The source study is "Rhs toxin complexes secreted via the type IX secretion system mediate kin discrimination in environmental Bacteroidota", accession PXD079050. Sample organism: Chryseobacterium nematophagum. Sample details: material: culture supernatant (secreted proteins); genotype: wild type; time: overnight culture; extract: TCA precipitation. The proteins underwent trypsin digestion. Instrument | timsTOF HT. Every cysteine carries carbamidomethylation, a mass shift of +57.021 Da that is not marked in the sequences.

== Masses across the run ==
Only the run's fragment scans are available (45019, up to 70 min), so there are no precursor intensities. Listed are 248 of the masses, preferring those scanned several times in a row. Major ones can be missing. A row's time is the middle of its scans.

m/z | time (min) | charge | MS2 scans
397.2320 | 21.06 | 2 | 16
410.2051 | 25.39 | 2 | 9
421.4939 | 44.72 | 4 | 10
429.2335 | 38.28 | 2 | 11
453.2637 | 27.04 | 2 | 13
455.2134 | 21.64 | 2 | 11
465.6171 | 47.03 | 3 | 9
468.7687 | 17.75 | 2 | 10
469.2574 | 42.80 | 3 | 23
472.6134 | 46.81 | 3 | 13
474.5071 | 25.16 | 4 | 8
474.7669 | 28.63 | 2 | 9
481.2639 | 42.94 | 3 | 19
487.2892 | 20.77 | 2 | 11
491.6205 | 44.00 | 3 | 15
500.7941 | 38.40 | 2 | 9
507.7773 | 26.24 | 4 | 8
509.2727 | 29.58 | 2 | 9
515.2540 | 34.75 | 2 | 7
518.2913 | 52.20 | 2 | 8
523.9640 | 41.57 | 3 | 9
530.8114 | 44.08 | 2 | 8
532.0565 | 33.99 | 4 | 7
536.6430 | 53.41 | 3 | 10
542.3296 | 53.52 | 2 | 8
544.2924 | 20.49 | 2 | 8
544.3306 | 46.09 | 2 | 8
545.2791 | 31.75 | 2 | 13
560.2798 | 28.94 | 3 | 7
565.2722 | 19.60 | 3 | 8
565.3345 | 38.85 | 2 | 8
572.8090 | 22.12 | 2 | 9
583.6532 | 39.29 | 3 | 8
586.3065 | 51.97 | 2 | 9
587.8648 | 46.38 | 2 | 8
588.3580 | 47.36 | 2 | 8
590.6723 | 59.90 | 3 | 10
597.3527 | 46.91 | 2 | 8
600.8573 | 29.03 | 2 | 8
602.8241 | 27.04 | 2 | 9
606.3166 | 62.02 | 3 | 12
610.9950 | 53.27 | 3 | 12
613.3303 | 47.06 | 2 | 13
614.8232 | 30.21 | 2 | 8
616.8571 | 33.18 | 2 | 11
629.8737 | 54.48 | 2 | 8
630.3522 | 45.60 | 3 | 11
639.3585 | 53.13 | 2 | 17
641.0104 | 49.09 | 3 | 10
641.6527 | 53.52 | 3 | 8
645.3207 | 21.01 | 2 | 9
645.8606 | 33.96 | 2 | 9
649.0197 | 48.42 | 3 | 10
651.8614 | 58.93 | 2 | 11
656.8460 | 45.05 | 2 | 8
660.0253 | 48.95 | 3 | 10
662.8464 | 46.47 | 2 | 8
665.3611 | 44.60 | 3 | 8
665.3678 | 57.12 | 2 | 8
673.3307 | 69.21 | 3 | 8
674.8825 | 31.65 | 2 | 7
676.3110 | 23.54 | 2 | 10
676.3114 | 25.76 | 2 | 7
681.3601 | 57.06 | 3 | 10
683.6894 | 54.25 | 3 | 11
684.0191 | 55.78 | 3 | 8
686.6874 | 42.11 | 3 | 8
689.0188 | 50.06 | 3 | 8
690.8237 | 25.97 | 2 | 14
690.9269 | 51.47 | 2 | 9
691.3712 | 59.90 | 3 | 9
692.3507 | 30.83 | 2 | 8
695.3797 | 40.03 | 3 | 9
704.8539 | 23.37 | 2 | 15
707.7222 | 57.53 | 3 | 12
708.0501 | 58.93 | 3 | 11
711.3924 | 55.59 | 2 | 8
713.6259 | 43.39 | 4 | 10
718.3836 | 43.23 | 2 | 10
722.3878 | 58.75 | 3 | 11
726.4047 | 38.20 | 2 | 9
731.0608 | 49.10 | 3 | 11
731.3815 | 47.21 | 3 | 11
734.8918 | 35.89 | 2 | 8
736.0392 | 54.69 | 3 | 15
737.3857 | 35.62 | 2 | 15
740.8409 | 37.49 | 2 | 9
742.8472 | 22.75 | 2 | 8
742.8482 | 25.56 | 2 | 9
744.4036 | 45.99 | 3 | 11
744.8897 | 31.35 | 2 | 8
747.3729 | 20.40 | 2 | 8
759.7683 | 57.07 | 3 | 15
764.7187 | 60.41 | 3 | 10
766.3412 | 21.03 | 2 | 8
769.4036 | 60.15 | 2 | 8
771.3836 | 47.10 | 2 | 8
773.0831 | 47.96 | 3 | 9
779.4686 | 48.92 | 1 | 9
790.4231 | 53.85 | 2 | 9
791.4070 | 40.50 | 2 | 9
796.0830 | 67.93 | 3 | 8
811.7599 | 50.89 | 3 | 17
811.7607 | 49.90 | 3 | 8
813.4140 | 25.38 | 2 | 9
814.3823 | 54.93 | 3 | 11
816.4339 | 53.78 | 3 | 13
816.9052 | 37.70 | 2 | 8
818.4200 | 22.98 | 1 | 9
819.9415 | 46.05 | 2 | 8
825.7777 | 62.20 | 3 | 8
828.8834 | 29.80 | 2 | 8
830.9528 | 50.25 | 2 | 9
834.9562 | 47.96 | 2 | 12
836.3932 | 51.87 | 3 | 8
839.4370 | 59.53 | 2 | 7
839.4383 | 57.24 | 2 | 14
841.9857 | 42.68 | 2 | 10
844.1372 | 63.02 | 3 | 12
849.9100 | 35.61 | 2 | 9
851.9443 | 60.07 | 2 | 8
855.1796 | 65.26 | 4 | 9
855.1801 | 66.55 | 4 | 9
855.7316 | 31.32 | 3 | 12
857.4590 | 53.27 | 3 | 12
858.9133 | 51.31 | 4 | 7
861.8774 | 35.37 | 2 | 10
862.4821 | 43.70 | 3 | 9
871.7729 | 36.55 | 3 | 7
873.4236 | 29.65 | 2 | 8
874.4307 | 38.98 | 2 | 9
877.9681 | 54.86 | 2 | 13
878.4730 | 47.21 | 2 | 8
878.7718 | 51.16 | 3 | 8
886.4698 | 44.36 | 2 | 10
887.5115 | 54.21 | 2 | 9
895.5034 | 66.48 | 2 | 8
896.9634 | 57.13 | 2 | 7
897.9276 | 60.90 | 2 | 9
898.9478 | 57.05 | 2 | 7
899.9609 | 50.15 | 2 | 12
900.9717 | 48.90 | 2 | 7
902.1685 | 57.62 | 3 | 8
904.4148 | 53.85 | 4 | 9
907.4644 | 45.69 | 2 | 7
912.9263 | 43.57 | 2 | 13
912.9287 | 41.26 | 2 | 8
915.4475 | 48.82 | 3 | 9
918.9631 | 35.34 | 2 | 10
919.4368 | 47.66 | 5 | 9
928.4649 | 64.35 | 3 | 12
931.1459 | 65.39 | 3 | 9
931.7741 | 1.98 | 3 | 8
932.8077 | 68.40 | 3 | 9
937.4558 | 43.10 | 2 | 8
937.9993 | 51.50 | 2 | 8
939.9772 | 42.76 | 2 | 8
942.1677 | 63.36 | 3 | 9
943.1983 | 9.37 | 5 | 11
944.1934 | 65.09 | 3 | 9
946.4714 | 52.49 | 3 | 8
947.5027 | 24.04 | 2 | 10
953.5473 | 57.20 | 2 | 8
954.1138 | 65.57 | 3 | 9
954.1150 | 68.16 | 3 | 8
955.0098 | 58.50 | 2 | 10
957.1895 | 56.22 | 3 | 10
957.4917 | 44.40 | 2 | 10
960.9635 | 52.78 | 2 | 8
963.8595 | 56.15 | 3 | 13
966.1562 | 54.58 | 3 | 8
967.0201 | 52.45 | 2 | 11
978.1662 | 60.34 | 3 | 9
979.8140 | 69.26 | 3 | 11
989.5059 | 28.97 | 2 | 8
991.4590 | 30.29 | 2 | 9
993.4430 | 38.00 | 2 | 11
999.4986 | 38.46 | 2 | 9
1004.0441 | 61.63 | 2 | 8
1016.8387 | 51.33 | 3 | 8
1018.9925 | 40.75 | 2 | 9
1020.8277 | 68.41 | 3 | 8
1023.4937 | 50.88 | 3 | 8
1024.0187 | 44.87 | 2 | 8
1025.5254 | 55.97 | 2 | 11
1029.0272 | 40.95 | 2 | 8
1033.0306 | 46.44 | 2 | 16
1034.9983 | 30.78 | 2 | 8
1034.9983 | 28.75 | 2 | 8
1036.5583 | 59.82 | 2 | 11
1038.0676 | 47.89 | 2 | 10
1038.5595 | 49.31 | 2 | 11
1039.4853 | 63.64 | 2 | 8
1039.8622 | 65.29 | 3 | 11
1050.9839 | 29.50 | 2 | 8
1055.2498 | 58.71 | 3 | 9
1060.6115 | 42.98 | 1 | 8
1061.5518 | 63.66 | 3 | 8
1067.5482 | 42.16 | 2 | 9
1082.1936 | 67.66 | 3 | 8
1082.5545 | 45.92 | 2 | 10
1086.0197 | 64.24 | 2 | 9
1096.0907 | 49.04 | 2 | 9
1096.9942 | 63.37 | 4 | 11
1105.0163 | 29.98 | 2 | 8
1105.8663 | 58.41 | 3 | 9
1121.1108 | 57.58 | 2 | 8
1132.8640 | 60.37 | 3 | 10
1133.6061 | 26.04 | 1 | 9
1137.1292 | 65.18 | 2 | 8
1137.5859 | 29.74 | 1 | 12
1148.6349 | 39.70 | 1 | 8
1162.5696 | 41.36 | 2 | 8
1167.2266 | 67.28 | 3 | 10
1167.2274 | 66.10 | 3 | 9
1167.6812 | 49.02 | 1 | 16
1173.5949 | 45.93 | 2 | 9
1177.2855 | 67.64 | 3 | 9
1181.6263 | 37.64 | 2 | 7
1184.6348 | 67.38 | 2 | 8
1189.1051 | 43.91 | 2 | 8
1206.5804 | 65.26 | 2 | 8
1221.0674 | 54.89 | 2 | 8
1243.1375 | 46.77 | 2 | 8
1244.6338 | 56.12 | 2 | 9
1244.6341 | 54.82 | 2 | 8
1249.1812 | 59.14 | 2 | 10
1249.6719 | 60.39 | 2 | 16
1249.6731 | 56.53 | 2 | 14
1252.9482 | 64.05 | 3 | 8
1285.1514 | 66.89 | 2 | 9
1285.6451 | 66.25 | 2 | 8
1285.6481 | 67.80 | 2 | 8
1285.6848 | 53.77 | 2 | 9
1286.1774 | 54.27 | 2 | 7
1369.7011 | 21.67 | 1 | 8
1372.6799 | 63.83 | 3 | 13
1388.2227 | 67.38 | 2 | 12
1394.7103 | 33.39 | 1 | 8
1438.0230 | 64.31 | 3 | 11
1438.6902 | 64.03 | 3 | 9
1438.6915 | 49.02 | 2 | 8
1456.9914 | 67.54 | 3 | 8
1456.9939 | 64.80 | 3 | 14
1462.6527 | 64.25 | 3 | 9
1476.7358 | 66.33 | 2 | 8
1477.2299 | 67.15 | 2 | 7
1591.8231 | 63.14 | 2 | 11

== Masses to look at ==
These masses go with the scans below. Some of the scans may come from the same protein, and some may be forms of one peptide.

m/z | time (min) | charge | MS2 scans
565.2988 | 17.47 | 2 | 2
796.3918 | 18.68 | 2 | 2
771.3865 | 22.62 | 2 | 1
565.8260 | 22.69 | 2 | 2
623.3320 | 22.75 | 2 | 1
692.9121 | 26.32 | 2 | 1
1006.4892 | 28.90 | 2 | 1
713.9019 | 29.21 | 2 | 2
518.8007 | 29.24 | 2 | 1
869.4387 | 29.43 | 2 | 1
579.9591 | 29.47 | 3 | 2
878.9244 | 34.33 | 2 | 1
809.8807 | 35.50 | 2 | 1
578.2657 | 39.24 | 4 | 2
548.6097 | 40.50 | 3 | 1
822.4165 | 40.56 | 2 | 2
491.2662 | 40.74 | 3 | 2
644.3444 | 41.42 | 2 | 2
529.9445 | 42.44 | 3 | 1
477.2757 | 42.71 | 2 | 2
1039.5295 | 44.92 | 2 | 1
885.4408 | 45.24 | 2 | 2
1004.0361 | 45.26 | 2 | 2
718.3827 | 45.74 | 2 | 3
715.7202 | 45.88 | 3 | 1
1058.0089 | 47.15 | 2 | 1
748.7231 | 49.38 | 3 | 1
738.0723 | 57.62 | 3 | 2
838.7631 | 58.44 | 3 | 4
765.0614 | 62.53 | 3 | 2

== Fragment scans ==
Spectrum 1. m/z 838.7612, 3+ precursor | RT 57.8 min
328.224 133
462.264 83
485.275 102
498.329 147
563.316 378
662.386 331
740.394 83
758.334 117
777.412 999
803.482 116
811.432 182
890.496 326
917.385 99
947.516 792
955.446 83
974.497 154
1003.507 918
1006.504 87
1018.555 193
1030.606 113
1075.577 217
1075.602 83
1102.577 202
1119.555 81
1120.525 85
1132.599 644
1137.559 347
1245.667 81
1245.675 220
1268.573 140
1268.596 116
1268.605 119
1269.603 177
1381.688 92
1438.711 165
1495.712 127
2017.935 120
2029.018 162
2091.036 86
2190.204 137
Candidates: not identified
Part of the spectrum fits: LGVTNPGTAYYMLGGAGLDVTSVTR, 3+, precursor 838.42. Ions: y4 462.264, b5 485.275, y5 563.316, y6 662.386, b8 740.394, y7 777.412, b9 811.432, y8 890.496, y9 947.516, b10 974.497, y10 1018.555, y11 1075.577, y12 1132.599, b11 1137.559, y13 1245.675, b12 1268.596, b13 1381.688, b14 1438.711, y20 2029.018

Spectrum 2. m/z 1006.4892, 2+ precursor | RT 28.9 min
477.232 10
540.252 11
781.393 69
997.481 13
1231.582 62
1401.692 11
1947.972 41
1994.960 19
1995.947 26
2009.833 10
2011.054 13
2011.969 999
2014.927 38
Candidates:
  M[Oxidation]KTYAGIPEENATLENSK, probability 60%
  something else, probability 40%
Protein: Agmatinase (speB, A0A3M7LBE3), if the peptide is right
Peak identities:
477.232: y4
1231.582: y11
1401.692: y13
540.252: b4
781.393: b7
997.481: p-H2O²⁺
2011.969: p

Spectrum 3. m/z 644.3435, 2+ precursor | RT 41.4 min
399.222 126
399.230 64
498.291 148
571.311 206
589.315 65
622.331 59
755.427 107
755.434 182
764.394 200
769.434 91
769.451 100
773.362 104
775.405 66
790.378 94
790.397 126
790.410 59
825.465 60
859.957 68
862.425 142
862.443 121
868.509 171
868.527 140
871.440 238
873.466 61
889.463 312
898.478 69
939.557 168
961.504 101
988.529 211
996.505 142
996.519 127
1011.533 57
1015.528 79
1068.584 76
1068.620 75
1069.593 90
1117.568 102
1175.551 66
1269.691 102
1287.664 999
Candidates:
  GLEVVKELAENS, probability 99%
Protein: SRPBCC domain-containing protein (D1632_12785, A0A3M7L8Y8)
Peak identities:
790.397: y7
889.463: y8
988.529: y9
1117.568: y10
399.222: b4
498.291: b5
755.427: b7
868.509: b8
939.557: b9
1068.584: b10
773.362: y7-NH3
871.440: y8-H2O
1069.593: b10 M+1

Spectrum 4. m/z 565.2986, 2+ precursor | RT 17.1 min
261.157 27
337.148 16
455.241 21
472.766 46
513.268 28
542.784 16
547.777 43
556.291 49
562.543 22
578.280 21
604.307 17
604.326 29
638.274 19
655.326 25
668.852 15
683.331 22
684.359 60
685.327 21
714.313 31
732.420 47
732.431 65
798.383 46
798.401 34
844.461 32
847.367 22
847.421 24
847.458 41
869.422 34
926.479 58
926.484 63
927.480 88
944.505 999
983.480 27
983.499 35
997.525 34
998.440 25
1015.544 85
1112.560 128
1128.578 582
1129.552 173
Candidates:
  NAPDKETLNK, probability 99%
Protein: RHS repeat-associated core domain-containing protein (D1632_02285, A0A3M7LGW4)
Peak identities:
261.157: y2
604.326: y5
732.420: y6
847.458: y7
944.505: y8
1015.544: y9
869.422: b8
983.480: b9
926.484: y8-H2O
927.480: y8-NH3
997.525: y9-H2O
638.274: b6-NH3
556.291: p-H2O²⁺
684.359: internal PDKETL

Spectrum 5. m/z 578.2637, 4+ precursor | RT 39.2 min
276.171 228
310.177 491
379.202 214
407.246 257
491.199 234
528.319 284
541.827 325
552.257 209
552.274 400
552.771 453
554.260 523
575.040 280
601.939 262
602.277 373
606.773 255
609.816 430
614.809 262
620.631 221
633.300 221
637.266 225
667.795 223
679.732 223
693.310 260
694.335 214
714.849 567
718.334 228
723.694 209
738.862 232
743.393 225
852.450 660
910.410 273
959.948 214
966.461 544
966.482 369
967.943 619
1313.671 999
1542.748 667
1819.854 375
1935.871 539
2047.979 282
Candidates:
  MMLDNYNDPLHDFKEHYK, probability 99%
Protein: GLPGLI family protein (D1632_03885, A0A3M7LGK6)
Peak identities:
310.177: y2
966.461: y7
552.274: y8²⁺
1313.671: y10
714.849: y11²⁺
1542.748: y12
1819.854: y14
910.410: y14²⁺
967.943: y15²⁺
2047.979: y16
491.199: b4
552.771: y8²⁺ M+1

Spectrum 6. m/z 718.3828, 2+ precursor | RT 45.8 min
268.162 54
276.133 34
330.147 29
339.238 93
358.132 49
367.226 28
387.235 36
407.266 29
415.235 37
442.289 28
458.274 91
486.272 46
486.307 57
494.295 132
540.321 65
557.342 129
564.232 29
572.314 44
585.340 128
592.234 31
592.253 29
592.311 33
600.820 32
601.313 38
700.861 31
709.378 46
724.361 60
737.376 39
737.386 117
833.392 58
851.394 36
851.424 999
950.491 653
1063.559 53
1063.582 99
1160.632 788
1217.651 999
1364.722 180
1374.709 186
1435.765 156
Candidates:
  AFGPLVNQDSFIK, probability 99%
Protein: M13 family peptidase (D1632_14280, A0A3M7LC85)
Peak identities:
407.266: y3
494.295: y4
737.386: y6
851.424: y7
950.491: y8
1063.582: y9
1160.632: y10
1217.651: y11
1364.722: y12
276.133: b3
486.272: b5
585.340: b6
572.314: y10-NH3²⁺
600.820: y11-NH3²⁺
458.274: a5
557.342: a6
709.378: p-H2O²⁺
1435.765: p
415.235: internal FGPL

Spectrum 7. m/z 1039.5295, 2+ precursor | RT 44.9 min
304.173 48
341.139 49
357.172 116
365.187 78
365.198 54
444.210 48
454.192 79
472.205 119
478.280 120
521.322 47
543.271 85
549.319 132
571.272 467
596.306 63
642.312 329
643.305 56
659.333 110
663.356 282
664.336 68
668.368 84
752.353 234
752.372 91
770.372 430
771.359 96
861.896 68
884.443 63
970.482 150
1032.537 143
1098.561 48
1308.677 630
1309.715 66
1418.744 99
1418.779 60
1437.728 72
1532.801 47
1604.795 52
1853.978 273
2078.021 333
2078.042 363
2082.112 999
Candidates:
  DGLADVAQPLGASSQYSLSAK, probability 90%
Protein: RHS repeat-associated core domain-containing protein (D1632_16575, A0A3M7L763)
Peak identities:
668.368: y6
970.482: y9
1098.561: y11
1308.677: y13
357.172: b4
472.205: b5
571.272: b6
642.312: b7
770.372: b8
1418.744: y14-H2O
454.192: b5-H2O
752.353: b8-H2O
444.210: a5
2078.042: p

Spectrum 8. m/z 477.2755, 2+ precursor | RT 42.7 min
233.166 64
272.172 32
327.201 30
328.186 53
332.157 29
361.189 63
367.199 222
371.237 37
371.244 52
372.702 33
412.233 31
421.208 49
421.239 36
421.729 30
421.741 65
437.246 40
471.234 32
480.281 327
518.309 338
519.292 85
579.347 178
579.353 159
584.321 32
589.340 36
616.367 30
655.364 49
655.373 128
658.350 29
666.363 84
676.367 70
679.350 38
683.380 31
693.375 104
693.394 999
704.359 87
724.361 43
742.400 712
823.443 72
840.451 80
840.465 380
Candidates:
  LFNVLGYK, probability 99%
Protein: M13 family peptidase (D1632_14280, A0A3M7LC85)
Peak identities:
367.199: y3
480.281: y4
579.347: y5
693.394: y6
840.465: y7
676.367: y6-NH3
823.443: y7-NH3
233.166: a2
327.201: internal NVL
361.189: internal FNV

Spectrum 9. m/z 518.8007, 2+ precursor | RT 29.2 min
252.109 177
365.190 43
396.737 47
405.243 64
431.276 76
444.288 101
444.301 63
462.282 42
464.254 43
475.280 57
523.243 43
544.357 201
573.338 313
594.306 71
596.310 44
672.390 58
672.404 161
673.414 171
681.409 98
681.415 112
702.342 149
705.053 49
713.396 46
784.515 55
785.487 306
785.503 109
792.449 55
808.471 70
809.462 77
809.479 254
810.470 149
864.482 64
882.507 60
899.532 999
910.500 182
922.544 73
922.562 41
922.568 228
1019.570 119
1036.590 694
Candidates:
  HNLVQ[Deamidated]VGIR, probability 98%
Protein: Agmatinase (speB, A0A3M7LBE3)
Peak identities:
444.288: y4
573.338: y5
672.404: y6
785.487: y7
899.532: y8
252.109: b2
365.190: b3
464.254: b4
882.507: y8-NH3
1036.590: p

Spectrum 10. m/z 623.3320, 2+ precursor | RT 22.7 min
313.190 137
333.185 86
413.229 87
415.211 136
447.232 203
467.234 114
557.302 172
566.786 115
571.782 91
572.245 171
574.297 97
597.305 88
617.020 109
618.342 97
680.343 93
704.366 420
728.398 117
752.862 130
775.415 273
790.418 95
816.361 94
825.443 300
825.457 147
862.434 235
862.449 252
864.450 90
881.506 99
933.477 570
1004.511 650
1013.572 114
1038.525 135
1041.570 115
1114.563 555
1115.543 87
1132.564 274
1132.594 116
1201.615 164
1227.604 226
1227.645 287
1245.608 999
Candidates:
  IQAASASGLGGGTR, probability 99%
Protein: DUF4402 domain-containing protein (D1632_18090, A0A3M7L9S3)
Peak identities:
333.185: y3
447.232: y5
704.366: y8
775.415: y9
862.434: y10
933.477: y11
467.234: y11²⁺
1004.511: y12
1132.564: y13
566.786: y13²⁺
313.190: b3
1114.563: y13-H2O
1115.543: y13-NH3

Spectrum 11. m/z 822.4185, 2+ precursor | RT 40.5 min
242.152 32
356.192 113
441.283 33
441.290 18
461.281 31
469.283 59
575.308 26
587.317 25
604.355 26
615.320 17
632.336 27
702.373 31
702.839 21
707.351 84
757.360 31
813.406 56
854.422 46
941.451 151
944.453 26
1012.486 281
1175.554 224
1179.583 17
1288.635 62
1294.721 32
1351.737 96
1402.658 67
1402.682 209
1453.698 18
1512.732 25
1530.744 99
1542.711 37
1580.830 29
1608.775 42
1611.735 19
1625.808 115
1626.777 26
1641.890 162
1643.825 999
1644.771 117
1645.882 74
Candidates:
  IQNLYASFMDTGKR, probability 99%
Protein: M13 family peptidase (D1632_14280, A0A3M7LC85)
Peak identities:
461.281: y4
707.351: y6
854.422: y7
941.451: y8
1012.486: y9
1175.554: y10
1288.635: y11
1402.682: y12
1530.744: y13
242.152: b2
356.192: b3
469.283: b4
632.336: b5
1512.732: y13-H2O
757.360: y13-NH3²⁺
615.320: b5-NH3
441.283: a4
813.406: p-H2O²⁺
1643.825: p

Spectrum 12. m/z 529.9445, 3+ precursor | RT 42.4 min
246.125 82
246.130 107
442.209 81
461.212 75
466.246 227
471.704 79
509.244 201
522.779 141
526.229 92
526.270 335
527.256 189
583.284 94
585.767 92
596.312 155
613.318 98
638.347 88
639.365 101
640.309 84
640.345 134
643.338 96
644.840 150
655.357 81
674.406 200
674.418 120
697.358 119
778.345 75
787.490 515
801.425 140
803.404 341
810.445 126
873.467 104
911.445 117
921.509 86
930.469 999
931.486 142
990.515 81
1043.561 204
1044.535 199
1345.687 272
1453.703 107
Candidates:
  RNDVDIIAFADPNK, probability 35%
  ETARRWAQNGEIR via the M+1 peak, probability 20%
  something else, probability 45%
The fragments do not clearly separate these candidates.
Protein: Gfo/Idh/MocA family oxidoreductase (D1632_08420, A0A3M7LC60), if the peptide is right
Peak identities for the leading candidate:
1044.535: b9
522.779: b9²⁺
526.270: y5-H2O
527.256: y5-NH3

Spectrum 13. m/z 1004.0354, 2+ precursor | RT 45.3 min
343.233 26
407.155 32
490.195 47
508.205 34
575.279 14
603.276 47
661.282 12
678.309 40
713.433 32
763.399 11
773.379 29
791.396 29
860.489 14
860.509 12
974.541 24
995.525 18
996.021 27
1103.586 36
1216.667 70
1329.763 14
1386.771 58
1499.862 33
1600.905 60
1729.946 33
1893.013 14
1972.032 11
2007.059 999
Candidates:
  NYETIGILENFGGQKPVK, probability 99%
Protein: GLPGLI family protein (D1632_03885, A0A3M7LGK6)
Peak identities:
343.233: y3
713.433: y7
860.489: y8
974.541: y9
1103.586: y10
1216.667: y11
1329.763: y12
1386.771: y13
1499.862: y14
1600.905: y15
1729.946: y16
1893.013: y17
407.155: b3
508.205: b4
678.309: b6
791.396: b7
490.195: b4-H2O
603.276: b5-H2O
661.282: b6-NH3
773.379: b7-H2O
763.399: a7
995.525: p-NH3²⁺
2007.059: p
996.021: p-NH3²⁺ M+1

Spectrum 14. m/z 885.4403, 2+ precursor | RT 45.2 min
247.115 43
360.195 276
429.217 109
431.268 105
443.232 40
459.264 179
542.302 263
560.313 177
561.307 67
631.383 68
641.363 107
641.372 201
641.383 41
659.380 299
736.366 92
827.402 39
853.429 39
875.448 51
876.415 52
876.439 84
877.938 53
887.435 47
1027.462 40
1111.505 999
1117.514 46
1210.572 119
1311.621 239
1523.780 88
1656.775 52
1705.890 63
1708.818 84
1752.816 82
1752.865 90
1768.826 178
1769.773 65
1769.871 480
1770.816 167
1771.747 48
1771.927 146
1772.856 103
Candidates:
  VM[Oxidation]LVTVPYDGTSTWGK, probability 90%
Protein: Agmatinase (speB, A0A3M7LBE3)
Peak identities:
736.366: y7
1111.505: y10
1210.572: y11
1311.621: y12
1523.780: y14
247.115: b2
360.195: b3
459.264: b4
560.313: b5
659.380: b6
827.402: y15-NH3²⁺
542.302: b5-H2O
641.372: b6-H2O
431.268: a4
631.383: a6
876.439: p-H2O²⁺
1769.871: p

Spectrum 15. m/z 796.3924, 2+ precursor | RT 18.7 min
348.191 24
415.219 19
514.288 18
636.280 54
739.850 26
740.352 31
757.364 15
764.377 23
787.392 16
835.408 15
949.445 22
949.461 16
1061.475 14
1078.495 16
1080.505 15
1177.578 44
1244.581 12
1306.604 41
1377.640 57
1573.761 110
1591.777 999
Candidates:
  LTAEVENAKCQNSK, probability 99%
Peak identities:
348.191: y3
636.280: y5
764.377: y6
835.408: y7
949.445: y8
1078.495: y9
1177.578: y10
1306.604: y11
1377.640: y12
739.850: y13²⁺
415.219: b4
514.288: b5
757.364: b7
1244.581: b11
1061.475: y9-NH3
740.352: b7-NH3
787.392: p-H2O²⁺
1591.777: p

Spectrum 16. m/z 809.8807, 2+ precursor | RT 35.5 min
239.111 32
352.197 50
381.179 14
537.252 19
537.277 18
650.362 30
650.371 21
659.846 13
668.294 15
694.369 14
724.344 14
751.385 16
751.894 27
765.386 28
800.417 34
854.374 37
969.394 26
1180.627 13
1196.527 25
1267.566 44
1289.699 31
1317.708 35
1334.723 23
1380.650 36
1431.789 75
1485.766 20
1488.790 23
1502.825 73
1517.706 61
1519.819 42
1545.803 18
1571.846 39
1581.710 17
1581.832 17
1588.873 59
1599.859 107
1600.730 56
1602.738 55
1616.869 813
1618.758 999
Candidates:
  THIANLDWMSSDTK, probability 90%
Protein: M13 family peptidase (D1632_14280, A0A3M7LC85)
Peak identities:
537.252: y5
668.294: y6
854.374: y7
969.394: y8
1196.527: y10
1267.566: y11
1380.650: y12
1517.706: y13
239.111: b2
352.197: b3
537.277: b5
650.362: b6
765.386: b7
1618.758: p

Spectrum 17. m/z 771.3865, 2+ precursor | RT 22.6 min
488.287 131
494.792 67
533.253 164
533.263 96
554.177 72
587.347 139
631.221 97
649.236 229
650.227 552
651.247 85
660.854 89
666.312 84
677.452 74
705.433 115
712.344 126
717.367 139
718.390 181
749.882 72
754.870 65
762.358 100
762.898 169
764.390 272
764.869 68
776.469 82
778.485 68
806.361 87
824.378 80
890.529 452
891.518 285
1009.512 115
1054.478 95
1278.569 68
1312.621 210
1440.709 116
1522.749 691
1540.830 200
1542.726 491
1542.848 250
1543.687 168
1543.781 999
Candidates:
  TKSTDQYMVNQVK, probability 99%
Protein: M13 family peptidase (D1632_14280, A0A3M7LC85)
Peak identities:
488.287: y4
587.347: y5
718.390: y6
1009.512: y8
1312.621: y11
1440.709: y12
533.253: b5
824.378: b7
1054.478: b9
712.344: y12-NH3²⁺
806.361: b7-H2O
1278.569: b11-H2O

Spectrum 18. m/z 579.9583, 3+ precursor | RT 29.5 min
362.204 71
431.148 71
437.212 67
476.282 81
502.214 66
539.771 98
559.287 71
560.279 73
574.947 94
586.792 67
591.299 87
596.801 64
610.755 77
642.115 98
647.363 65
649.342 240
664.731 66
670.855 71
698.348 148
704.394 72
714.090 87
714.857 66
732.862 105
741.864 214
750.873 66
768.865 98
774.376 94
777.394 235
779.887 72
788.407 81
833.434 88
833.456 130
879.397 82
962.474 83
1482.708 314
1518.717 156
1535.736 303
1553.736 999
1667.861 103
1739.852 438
Candidates:
  ALASGFTQEELDSNKK, probability 99%
Protein: Insulinase family protein (D1632_17965, A0A3M7L9G8)
Peak identities:
476.282: y4
591.299: y5
704.394: y6
833.434: y7
962.474: y8
698.348: y12²⁺
1482.708: y13
741.864: y13²⁺
1553.736: y14
732.862: y13-H2O²⁺
1535.736: y14-H2O
768.865: y14-NH3²⁺

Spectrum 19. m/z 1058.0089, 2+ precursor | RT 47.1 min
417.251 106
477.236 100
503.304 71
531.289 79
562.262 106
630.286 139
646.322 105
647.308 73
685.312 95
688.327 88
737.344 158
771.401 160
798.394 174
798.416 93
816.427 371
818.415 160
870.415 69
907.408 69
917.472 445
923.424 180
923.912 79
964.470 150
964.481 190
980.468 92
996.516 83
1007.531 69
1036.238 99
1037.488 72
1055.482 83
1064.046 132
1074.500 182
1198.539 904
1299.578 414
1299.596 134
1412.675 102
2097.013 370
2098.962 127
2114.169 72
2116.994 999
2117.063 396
Candidates:
  GVLFNDGITPYNSGAEFGEK, probability 90%
Protein: Gfo/Idh/MocA family oxidoreductase (D1632_08420, A0A3M7LC60)
Peak identities:
737.344: y7
1198.539: y11
1299.578: y12
1412.675: y13
923.424: y17²⁺
417.251: b4
531.289: b5
646.322: b6
816.427: b8
917.472: b9
798.416: b8-H2O
996.516: b10-H2O

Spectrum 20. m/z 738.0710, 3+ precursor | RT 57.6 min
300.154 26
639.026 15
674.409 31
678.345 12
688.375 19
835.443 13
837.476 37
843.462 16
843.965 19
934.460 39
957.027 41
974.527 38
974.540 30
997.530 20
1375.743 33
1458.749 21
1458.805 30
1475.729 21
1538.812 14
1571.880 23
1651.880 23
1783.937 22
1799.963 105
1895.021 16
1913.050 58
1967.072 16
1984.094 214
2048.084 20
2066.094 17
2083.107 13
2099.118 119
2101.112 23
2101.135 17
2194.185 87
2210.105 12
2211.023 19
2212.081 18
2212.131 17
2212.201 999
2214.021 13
Candidates:
  IDAINNLKDLQHYLLEATK, probability 99%
Protein: M13 family peptidase (D1632_14280, A0A3M7LC85)
Peak identities:
674.409: y6
837.476: y7
974.527: y8
1458.805: y12
1571.880: y13
843.462: y14²⁺
1799.963: y15
1913.050: y16
957.027: y16²⁺
1984.094: y17
2099.118: y18
300.154: b3
997.530: b9
1375.743: b12
688.375: b12²⁺
1538.812: b13
1651.880: b14
2066.094: b18
1895.021: y16-H2O
1967.072: y17-NH3
2048.084: b18-H2O
2212.201: p
843.965: y14²⁺ M+1

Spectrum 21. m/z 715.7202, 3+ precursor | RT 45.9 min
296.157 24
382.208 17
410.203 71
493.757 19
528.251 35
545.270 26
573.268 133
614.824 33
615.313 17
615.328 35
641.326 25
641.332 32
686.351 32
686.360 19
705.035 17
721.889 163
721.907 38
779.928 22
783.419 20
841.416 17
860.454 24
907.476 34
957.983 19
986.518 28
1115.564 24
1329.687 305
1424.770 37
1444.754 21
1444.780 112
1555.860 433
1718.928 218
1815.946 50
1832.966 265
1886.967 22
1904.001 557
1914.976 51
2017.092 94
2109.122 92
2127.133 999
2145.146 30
Candidates:
  QLANYLLTLEQNRDANLR, probability 99%
Protein: M13 family peptidase (D1632_14280, A0A3M7LC85)
Peak identities:
986.518: y8
493.757: y8²⁺
1115.564: y9
614.824: y10²⁺
1329.687: y11
721.889: y12²⁺
1555.860: y13
1718.928: y14
1832.966: y15
1904.001: y16
2017.092: y17
1424.770: y12-H2O
1815.946: y15-NH3
1886.967: y16-NH3
296.157: b3-NH3
410.203: b4-NH3
573.268: b5-NH3
686.351: b6-NH3
2145.146: p
528.251: internal EQNR
615.328: y10²⁺ M+1

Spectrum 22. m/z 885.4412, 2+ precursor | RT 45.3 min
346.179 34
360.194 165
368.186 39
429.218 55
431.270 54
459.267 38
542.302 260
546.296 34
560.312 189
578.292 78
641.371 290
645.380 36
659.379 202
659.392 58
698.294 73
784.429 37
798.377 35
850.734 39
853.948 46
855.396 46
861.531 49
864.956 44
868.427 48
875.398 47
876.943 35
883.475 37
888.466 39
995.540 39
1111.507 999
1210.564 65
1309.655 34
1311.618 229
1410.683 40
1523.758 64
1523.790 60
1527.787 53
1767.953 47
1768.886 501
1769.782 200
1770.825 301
The same precursor as scan 14 and at about the same time. Shared peaks include that scan's b3, b4, b5, b6, y10, y11, y12 and y14.
Candidates:
  VM[Oxidation]LVTVPYDGTSTWGK, probability 90%
Protein: Agmatinase (speB, A0A3M7LBE3)
Peak identities:
578.292: y5
1111.507: y10
1210.564: y11
1311.618: y12
1410.683: y13
1523.758: y14
360.194: b3
459.267: b4
560.312: b5
659.379: b6
542.302: b5-H2O
641.371: b6-H2O
431.270: a4
876.943: p-NH3²⁺

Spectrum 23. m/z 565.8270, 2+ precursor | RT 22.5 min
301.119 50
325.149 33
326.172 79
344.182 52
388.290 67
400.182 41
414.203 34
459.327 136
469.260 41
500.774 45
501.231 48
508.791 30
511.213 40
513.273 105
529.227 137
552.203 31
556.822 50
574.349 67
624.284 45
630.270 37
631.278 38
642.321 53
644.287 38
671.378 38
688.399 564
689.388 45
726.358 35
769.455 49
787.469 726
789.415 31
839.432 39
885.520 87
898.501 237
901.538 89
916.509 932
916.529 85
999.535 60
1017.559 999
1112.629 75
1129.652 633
Candidates:
  LTEVNDALKK, probability 99%
Protein: Insulinase family protein (D1632_17965, A0A3M7L9G8)
Peak identities:
388.290: y3
459.327: y4
574.349: y5
688.399: y6
787.469: y7
916.509: y8
1017.559: y9
344.182: b3
671.378: y6-NH3
769.455: y7-H2O
898.501: y8-H2O
999.535: y9-H2O
500.774: y9-NH3²⁺
326.172: b3-H2O
556.822: p-H2O²⁺
400.182: internal VNDA

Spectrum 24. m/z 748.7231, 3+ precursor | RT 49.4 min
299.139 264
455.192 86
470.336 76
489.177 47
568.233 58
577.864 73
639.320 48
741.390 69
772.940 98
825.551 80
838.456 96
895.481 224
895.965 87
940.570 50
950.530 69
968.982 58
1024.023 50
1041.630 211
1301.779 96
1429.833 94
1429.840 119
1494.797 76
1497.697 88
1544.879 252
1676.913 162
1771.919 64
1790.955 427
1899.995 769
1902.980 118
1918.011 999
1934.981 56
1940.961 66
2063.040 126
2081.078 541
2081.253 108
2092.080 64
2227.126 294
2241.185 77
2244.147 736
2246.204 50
Candidates:
  YYQNMDQFITDKNLPLLK, probability 99%
Protein: M13 family peptidase (D1632_14280, A0A3M7LC85)
Peak identities:
470.336: y4
825.551: y7
940.570: y8
1041.630: y9
577.864: y10²⁺
1301.779: y11
1429.840: y12
1544.879: y13
772.940: y13²⁺
838.456: y14²⁺
895.481: y15²⁺
1918.011: y16
2081.078: y17
455.192: b3
1771.919: y15-H2O
1899.995: y16-H2O
2063.040: y17-H2O
299.139: a2
2244.147: p
489.177: internal QNMD

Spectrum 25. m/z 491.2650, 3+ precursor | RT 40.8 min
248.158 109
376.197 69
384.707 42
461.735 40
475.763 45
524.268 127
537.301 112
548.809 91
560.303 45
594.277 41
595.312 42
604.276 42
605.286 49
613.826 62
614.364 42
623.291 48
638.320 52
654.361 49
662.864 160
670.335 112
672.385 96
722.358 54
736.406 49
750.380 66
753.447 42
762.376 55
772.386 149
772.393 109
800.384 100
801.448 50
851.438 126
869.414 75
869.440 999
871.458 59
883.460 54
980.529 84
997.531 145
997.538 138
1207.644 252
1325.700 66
Candidates:
  FVEVKPTFFETK, probability 99%
Protein: Insulinase family protein (D1632_17965, A0A3M7L9G8)
Peak identities:
248.158: y2
524.268: y4
772.386: y6
869.440: y7
997.538: y8
548.809: y9²⁺
662.864: y11²⁺
801.448: b7
1325.700: b11
851.438: y7-H2O
1207.644: y10-H2O
654.361: y11-NH3²⁺

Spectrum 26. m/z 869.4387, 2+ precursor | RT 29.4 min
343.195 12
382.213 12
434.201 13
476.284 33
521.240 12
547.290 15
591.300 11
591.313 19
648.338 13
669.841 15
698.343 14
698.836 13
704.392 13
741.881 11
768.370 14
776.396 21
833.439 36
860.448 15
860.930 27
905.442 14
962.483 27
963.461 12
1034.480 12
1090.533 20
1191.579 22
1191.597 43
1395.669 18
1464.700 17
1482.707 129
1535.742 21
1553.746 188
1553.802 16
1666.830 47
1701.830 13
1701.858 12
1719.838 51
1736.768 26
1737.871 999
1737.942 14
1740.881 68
The same neutral mass as scan 18, in a different charge state and at about the same time. Shared peaks include that scan's y4, y5, y6, y7, y8, y12²⁺, y13 and y14.
Candidates:
  ALASGFTQEELDSNKK, probability 99%
Protein: Insulinase family protein (D1632_17965, A0A3M7L9G8)
Peak identities:
476.284: y4
591.313: y5
704.392: y6
833.439: y7
962.483: y8
1090.533: y9
1191.579: y10
669.841: y11²⁺
1395.669: y12
698.343: y12²⁺
1482.707: y13
1553.746: y14
1666.830: y15
343.195: b4
547.290: b6
648.338: b7
776.396: b8
905.442: b9
1034.480: b10
1464.700: y13-H2O
1535.742: y14-H2O
768.370: y14-H2O²⁺
382.213: b5-H2O
860.930: p-NH3²⁺
1737.871: p
434.201: internal GFTQ

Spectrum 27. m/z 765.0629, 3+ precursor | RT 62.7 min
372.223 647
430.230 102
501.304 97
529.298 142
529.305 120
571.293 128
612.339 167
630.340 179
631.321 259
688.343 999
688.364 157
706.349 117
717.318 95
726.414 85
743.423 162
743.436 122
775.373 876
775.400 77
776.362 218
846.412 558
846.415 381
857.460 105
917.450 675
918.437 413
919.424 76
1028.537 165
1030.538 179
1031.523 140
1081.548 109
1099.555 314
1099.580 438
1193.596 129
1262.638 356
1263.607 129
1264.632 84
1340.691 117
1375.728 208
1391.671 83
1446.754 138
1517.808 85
Candidates: unidentified
Part of the spectrum fits: ITSQVTLNGNAYIAASGCVPQK, 3+, precursor 764.72. Ions: y3 372.223, b4 430.230, b5 529.298, y5 631.321, y6 688.343, y7 775.373, y8 846.415, y9 917.450, b10 1028.537, y10 1030.538, b11 1099.580, y11 1193.596, b12 1262.638, y12 1264.632, b13 1375.728, b14 1446.754

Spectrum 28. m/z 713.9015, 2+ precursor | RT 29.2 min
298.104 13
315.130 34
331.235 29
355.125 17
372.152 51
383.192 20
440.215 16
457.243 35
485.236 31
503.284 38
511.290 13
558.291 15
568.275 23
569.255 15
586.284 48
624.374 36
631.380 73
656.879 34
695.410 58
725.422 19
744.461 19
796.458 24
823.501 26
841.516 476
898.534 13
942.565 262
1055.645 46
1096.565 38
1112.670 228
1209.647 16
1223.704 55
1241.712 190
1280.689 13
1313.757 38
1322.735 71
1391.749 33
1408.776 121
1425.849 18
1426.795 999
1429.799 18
Candidates:
  NAEGLTPIKGDLAK, probability 99%
Protein: M13 family peptidase (D1632_14280, A0A3M7LC85)
Peak identities:
331.235: y3
503.284: y5
631.380: y6
744.461: y7
841.516: y8
942.565: y9
1055.645: y10
1112.670: y11
1241.712: y12
656.879: y13²⁺
315.130: b3
372.152: b4
485.236: b5
586.284: b6
1096.565: b11
1209.647: b12
1280.689: b13
823.501: y8-H2O
1223.704: y12-H2O
298.104: b3-NH3
355.125: b4-NH3
568.275: b6-H2O
569.255: b6-NH3
457.243: a5
558.291: a6
1426.795: p
511.290: internal PIKGD
624.374: internal PIKGDL

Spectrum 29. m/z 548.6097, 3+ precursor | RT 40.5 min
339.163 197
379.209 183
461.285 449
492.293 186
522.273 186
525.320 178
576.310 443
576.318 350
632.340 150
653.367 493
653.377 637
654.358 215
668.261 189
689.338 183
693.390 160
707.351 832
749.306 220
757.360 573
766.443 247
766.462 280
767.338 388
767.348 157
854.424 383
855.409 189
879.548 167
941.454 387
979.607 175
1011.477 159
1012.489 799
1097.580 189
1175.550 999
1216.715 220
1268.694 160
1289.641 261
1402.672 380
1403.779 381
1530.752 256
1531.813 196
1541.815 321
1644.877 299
Same neutral mass as scan 11, in a different charge state and at about the same time. Recurring here: scan 11's y4, y6, y7, y8, y9, y10, y12 and y13.
Candidates:
  IQNLYASFMDTGKR, probability 99%
Protein: M13 family peptidase (D1632_14280, A0A3M7LC85)
Peak identities:
461.285: y4
576.310: y5
707.351: y6
854.424: y7
941.454: y8
1012.489: y9
1175.550: y10
1402.672: y12
1530.752: y13
632.340: b5
689.338: y6-H2O
757.360: y13-NH3²⁺
339.163: b3-NH3

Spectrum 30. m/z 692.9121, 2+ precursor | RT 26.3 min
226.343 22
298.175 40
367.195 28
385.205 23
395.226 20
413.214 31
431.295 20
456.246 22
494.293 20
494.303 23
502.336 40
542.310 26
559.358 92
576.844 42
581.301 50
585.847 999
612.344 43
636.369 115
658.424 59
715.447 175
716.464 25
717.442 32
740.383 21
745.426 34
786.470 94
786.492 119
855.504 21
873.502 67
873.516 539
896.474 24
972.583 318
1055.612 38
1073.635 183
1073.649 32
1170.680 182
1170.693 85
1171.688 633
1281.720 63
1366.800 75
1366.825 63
Candidates:
  LTPTVSAGVGAGVKK, probability 99%
Protein: TolC family protein (D1631_15505, A0A3M7TJG0)
Peak identities:
431.295: y4
502.336: y5
559.358: y6
658.424: y7
715.447: y8
786.492: y9
873.516: y10
972.583: y11
1073.635: y12
1170.680: y13
585.847: y13²⁺
636.369: y14²⁺
855.504: y10-H2O
1055.612: y12-H2O
576.844: y13-H2O²⁺
395.226: b4-H2O
494.293: b5-H2O
298.175: internal PTV
456.246: internal PTVSA

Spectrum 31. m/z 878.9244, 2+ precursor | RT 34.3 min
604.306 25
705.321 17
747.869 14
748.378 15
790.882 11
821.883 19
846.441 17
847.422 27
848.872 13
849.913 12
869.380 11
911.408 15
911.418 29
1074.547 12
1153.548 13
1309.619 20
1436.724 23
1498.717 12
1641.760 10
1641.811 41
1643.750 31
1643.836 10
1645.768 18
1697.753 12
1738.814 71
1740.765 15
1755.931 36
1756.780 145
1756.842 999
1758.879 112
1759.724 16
Candidates:
  DFGKGVELSNEETGFK, probability 90%
Protein: RHS repeat-associated core domain-containing protein (D1632_16575, A0A3M7L763)
Peak identities:
911.408: y8
1153.548: y10
1309.619: y12
747.869: y14²⁺
1641.811: y15
604.306: b6
846.441: b8
1756.842: p
748.378: y14²⁺ M+1

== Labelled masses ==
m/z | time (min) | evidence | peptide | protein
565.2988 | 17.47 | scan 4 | NAPDKETLNK | RHS repeat-associated core domain-containing protein (A0A3M7LGW4)
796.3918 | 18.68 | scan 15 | LTAEVENAKCQNSK | -
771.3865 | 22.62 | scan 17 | TKSTDQYMVNQVK | M13 family peptidase (A0A3M7LC85)
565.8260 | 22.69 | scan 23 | LTEVNDALKK | Insulinase family protein (A0A3M7L9G8)
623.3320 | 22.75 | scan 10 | IQAASASGLGGGTR | DUF4402 domain-containing protein (A0A3M7L9S3)
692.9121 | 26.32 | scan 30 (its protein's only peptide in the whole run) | LTPTVSAGVGAGVKK | TolC family protein (A0A3M7TJG0) (rests on one peptide)
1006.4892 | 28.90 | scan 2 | M[Oxidation]KTYAGIPEENATLENSK (uncertain) | speB, if the peptide is right
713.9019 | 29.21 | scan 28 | NAEGLTPIKGDLAK | M13 family peptidase (A0A3M7LC85)
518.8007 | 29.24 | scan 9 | HNLVQ[Deamidated]VGIR | speB
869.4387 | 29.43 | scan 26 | ALASGFTQEELDSNKK | Insulinase family protein (A0A3M7L9G8)
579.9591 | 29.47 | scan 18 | ALASGFTQEELDSNKK | Insulinase family protein (A0A3M7L9G8)
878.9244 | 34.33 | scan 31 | DFGKGVELSNEETGFK | RHS repeat-associated core domain-containing protein (A0A3M7L763)
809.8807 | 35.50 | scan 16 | THIANLDWMSSDTK | M13 family peptidase (A0A3M7LC85)
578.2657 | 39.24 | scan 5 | MMLDNYNDPLHDFKEHYK | GLPGLI family protein (A0A3M7LGK6)
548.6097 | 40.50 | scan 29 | IQNLYASFMDTGKR | M13 family peptidase (A0A3M7LC85)
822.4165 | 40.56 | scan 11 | IQNLYASFMDTGKR | M13 family peptidase (A0A3M7LC85)
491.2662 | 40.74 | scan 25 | FVEVKPTFFETK | Insulinase family protein (A0A3M7L9G8)
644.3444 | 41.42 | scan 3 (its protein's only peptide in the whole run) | GLEVVKELAENS | SRPBCC domain-containing protein (A0A3M7L8Y8) (rests on one peptide)
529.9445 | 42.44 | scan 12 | RNDVDIIAFADPNK (only a guess) | Gfo/Idh/MocA family oxidoreductase (A0A3M7LC60), if the peptide is right
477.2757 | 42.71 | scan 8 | LFNVLGYK | M13 family peptidase (A0A3M7LC85)
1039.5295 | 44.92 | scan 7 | DGLADVAQPLGASSQYSLSAK | RHS repeat-associated core domain-containing protein (A0A3M7L763)
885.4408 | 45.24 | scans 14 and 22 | VM[Oxidation]LVTVPYDGTSTWGK | speB
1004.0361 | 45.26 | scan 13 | NYETIGILENFGGQKPVK | GLPGLI family protein (A0A3M7LGK6)
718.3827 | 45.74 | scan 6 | AFGPLVNQDSFIK | M13 family peptidase (A0A3M7LC85)
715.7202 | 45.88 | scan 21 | QLANYLLTLEQNRDANLR | M13 family peptidase (A0A3M7LC85)
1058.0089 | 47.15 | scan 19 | GVLFNDGITPYNSGAEFGEK | Gfo/Idh/MocA family oxidoreductase (A0A3M7LC60)
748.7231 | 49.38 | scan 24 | YYQNMDQFITDKNLPLLK | M13 family peptidase (A0A3M7LC85)
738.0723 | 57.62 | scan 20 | IDAINNLKDLQHYLLEATK | M13 family peptidase (A0A3M7LC85)
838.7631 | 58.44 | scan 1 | no label | -
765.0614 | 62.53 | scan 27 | no label | -

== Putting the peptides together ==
- Scans 5 and 13: 2 peptides of GLPGLI family protein (D1632_03885, A0A3M7LGK6). These scans cover residues 189-206 and 215-232 of its 283 residues.
- Scans 6, 8, 11, 16, 17, 20, 21, 24, 28 and 29: 9 peptides of M13 family peptidase (D1632_14280, A0A3M7LC85). These scans cover residues 122-168, 226-233, 248-265, 304-321, 407-420, 642-654 and 665-677 of its 698 residues.
- Scans 7 and 31: 2 peptides of RHS repeat-associated core domain-containing protein (D1632_16575, A0A3M7L763). These scans cover residues 940-955 and 983-1003 of its 1140 residues.
- Scans 9, 14 and 22: 2 peptides of Agmatinase (speB, A0A3M7LBE3). These scans cover residues 19-34 and 156-164 of its 284 residues. Scan 2 may belong here too.
- Scans 18, 23, 25 and 26: 3 peptides of Insulinase family protein (D1632_17965, A0A3M7L9G8). These scans cover residues 707-718, 823-838 and 883-892 of its 910 residues.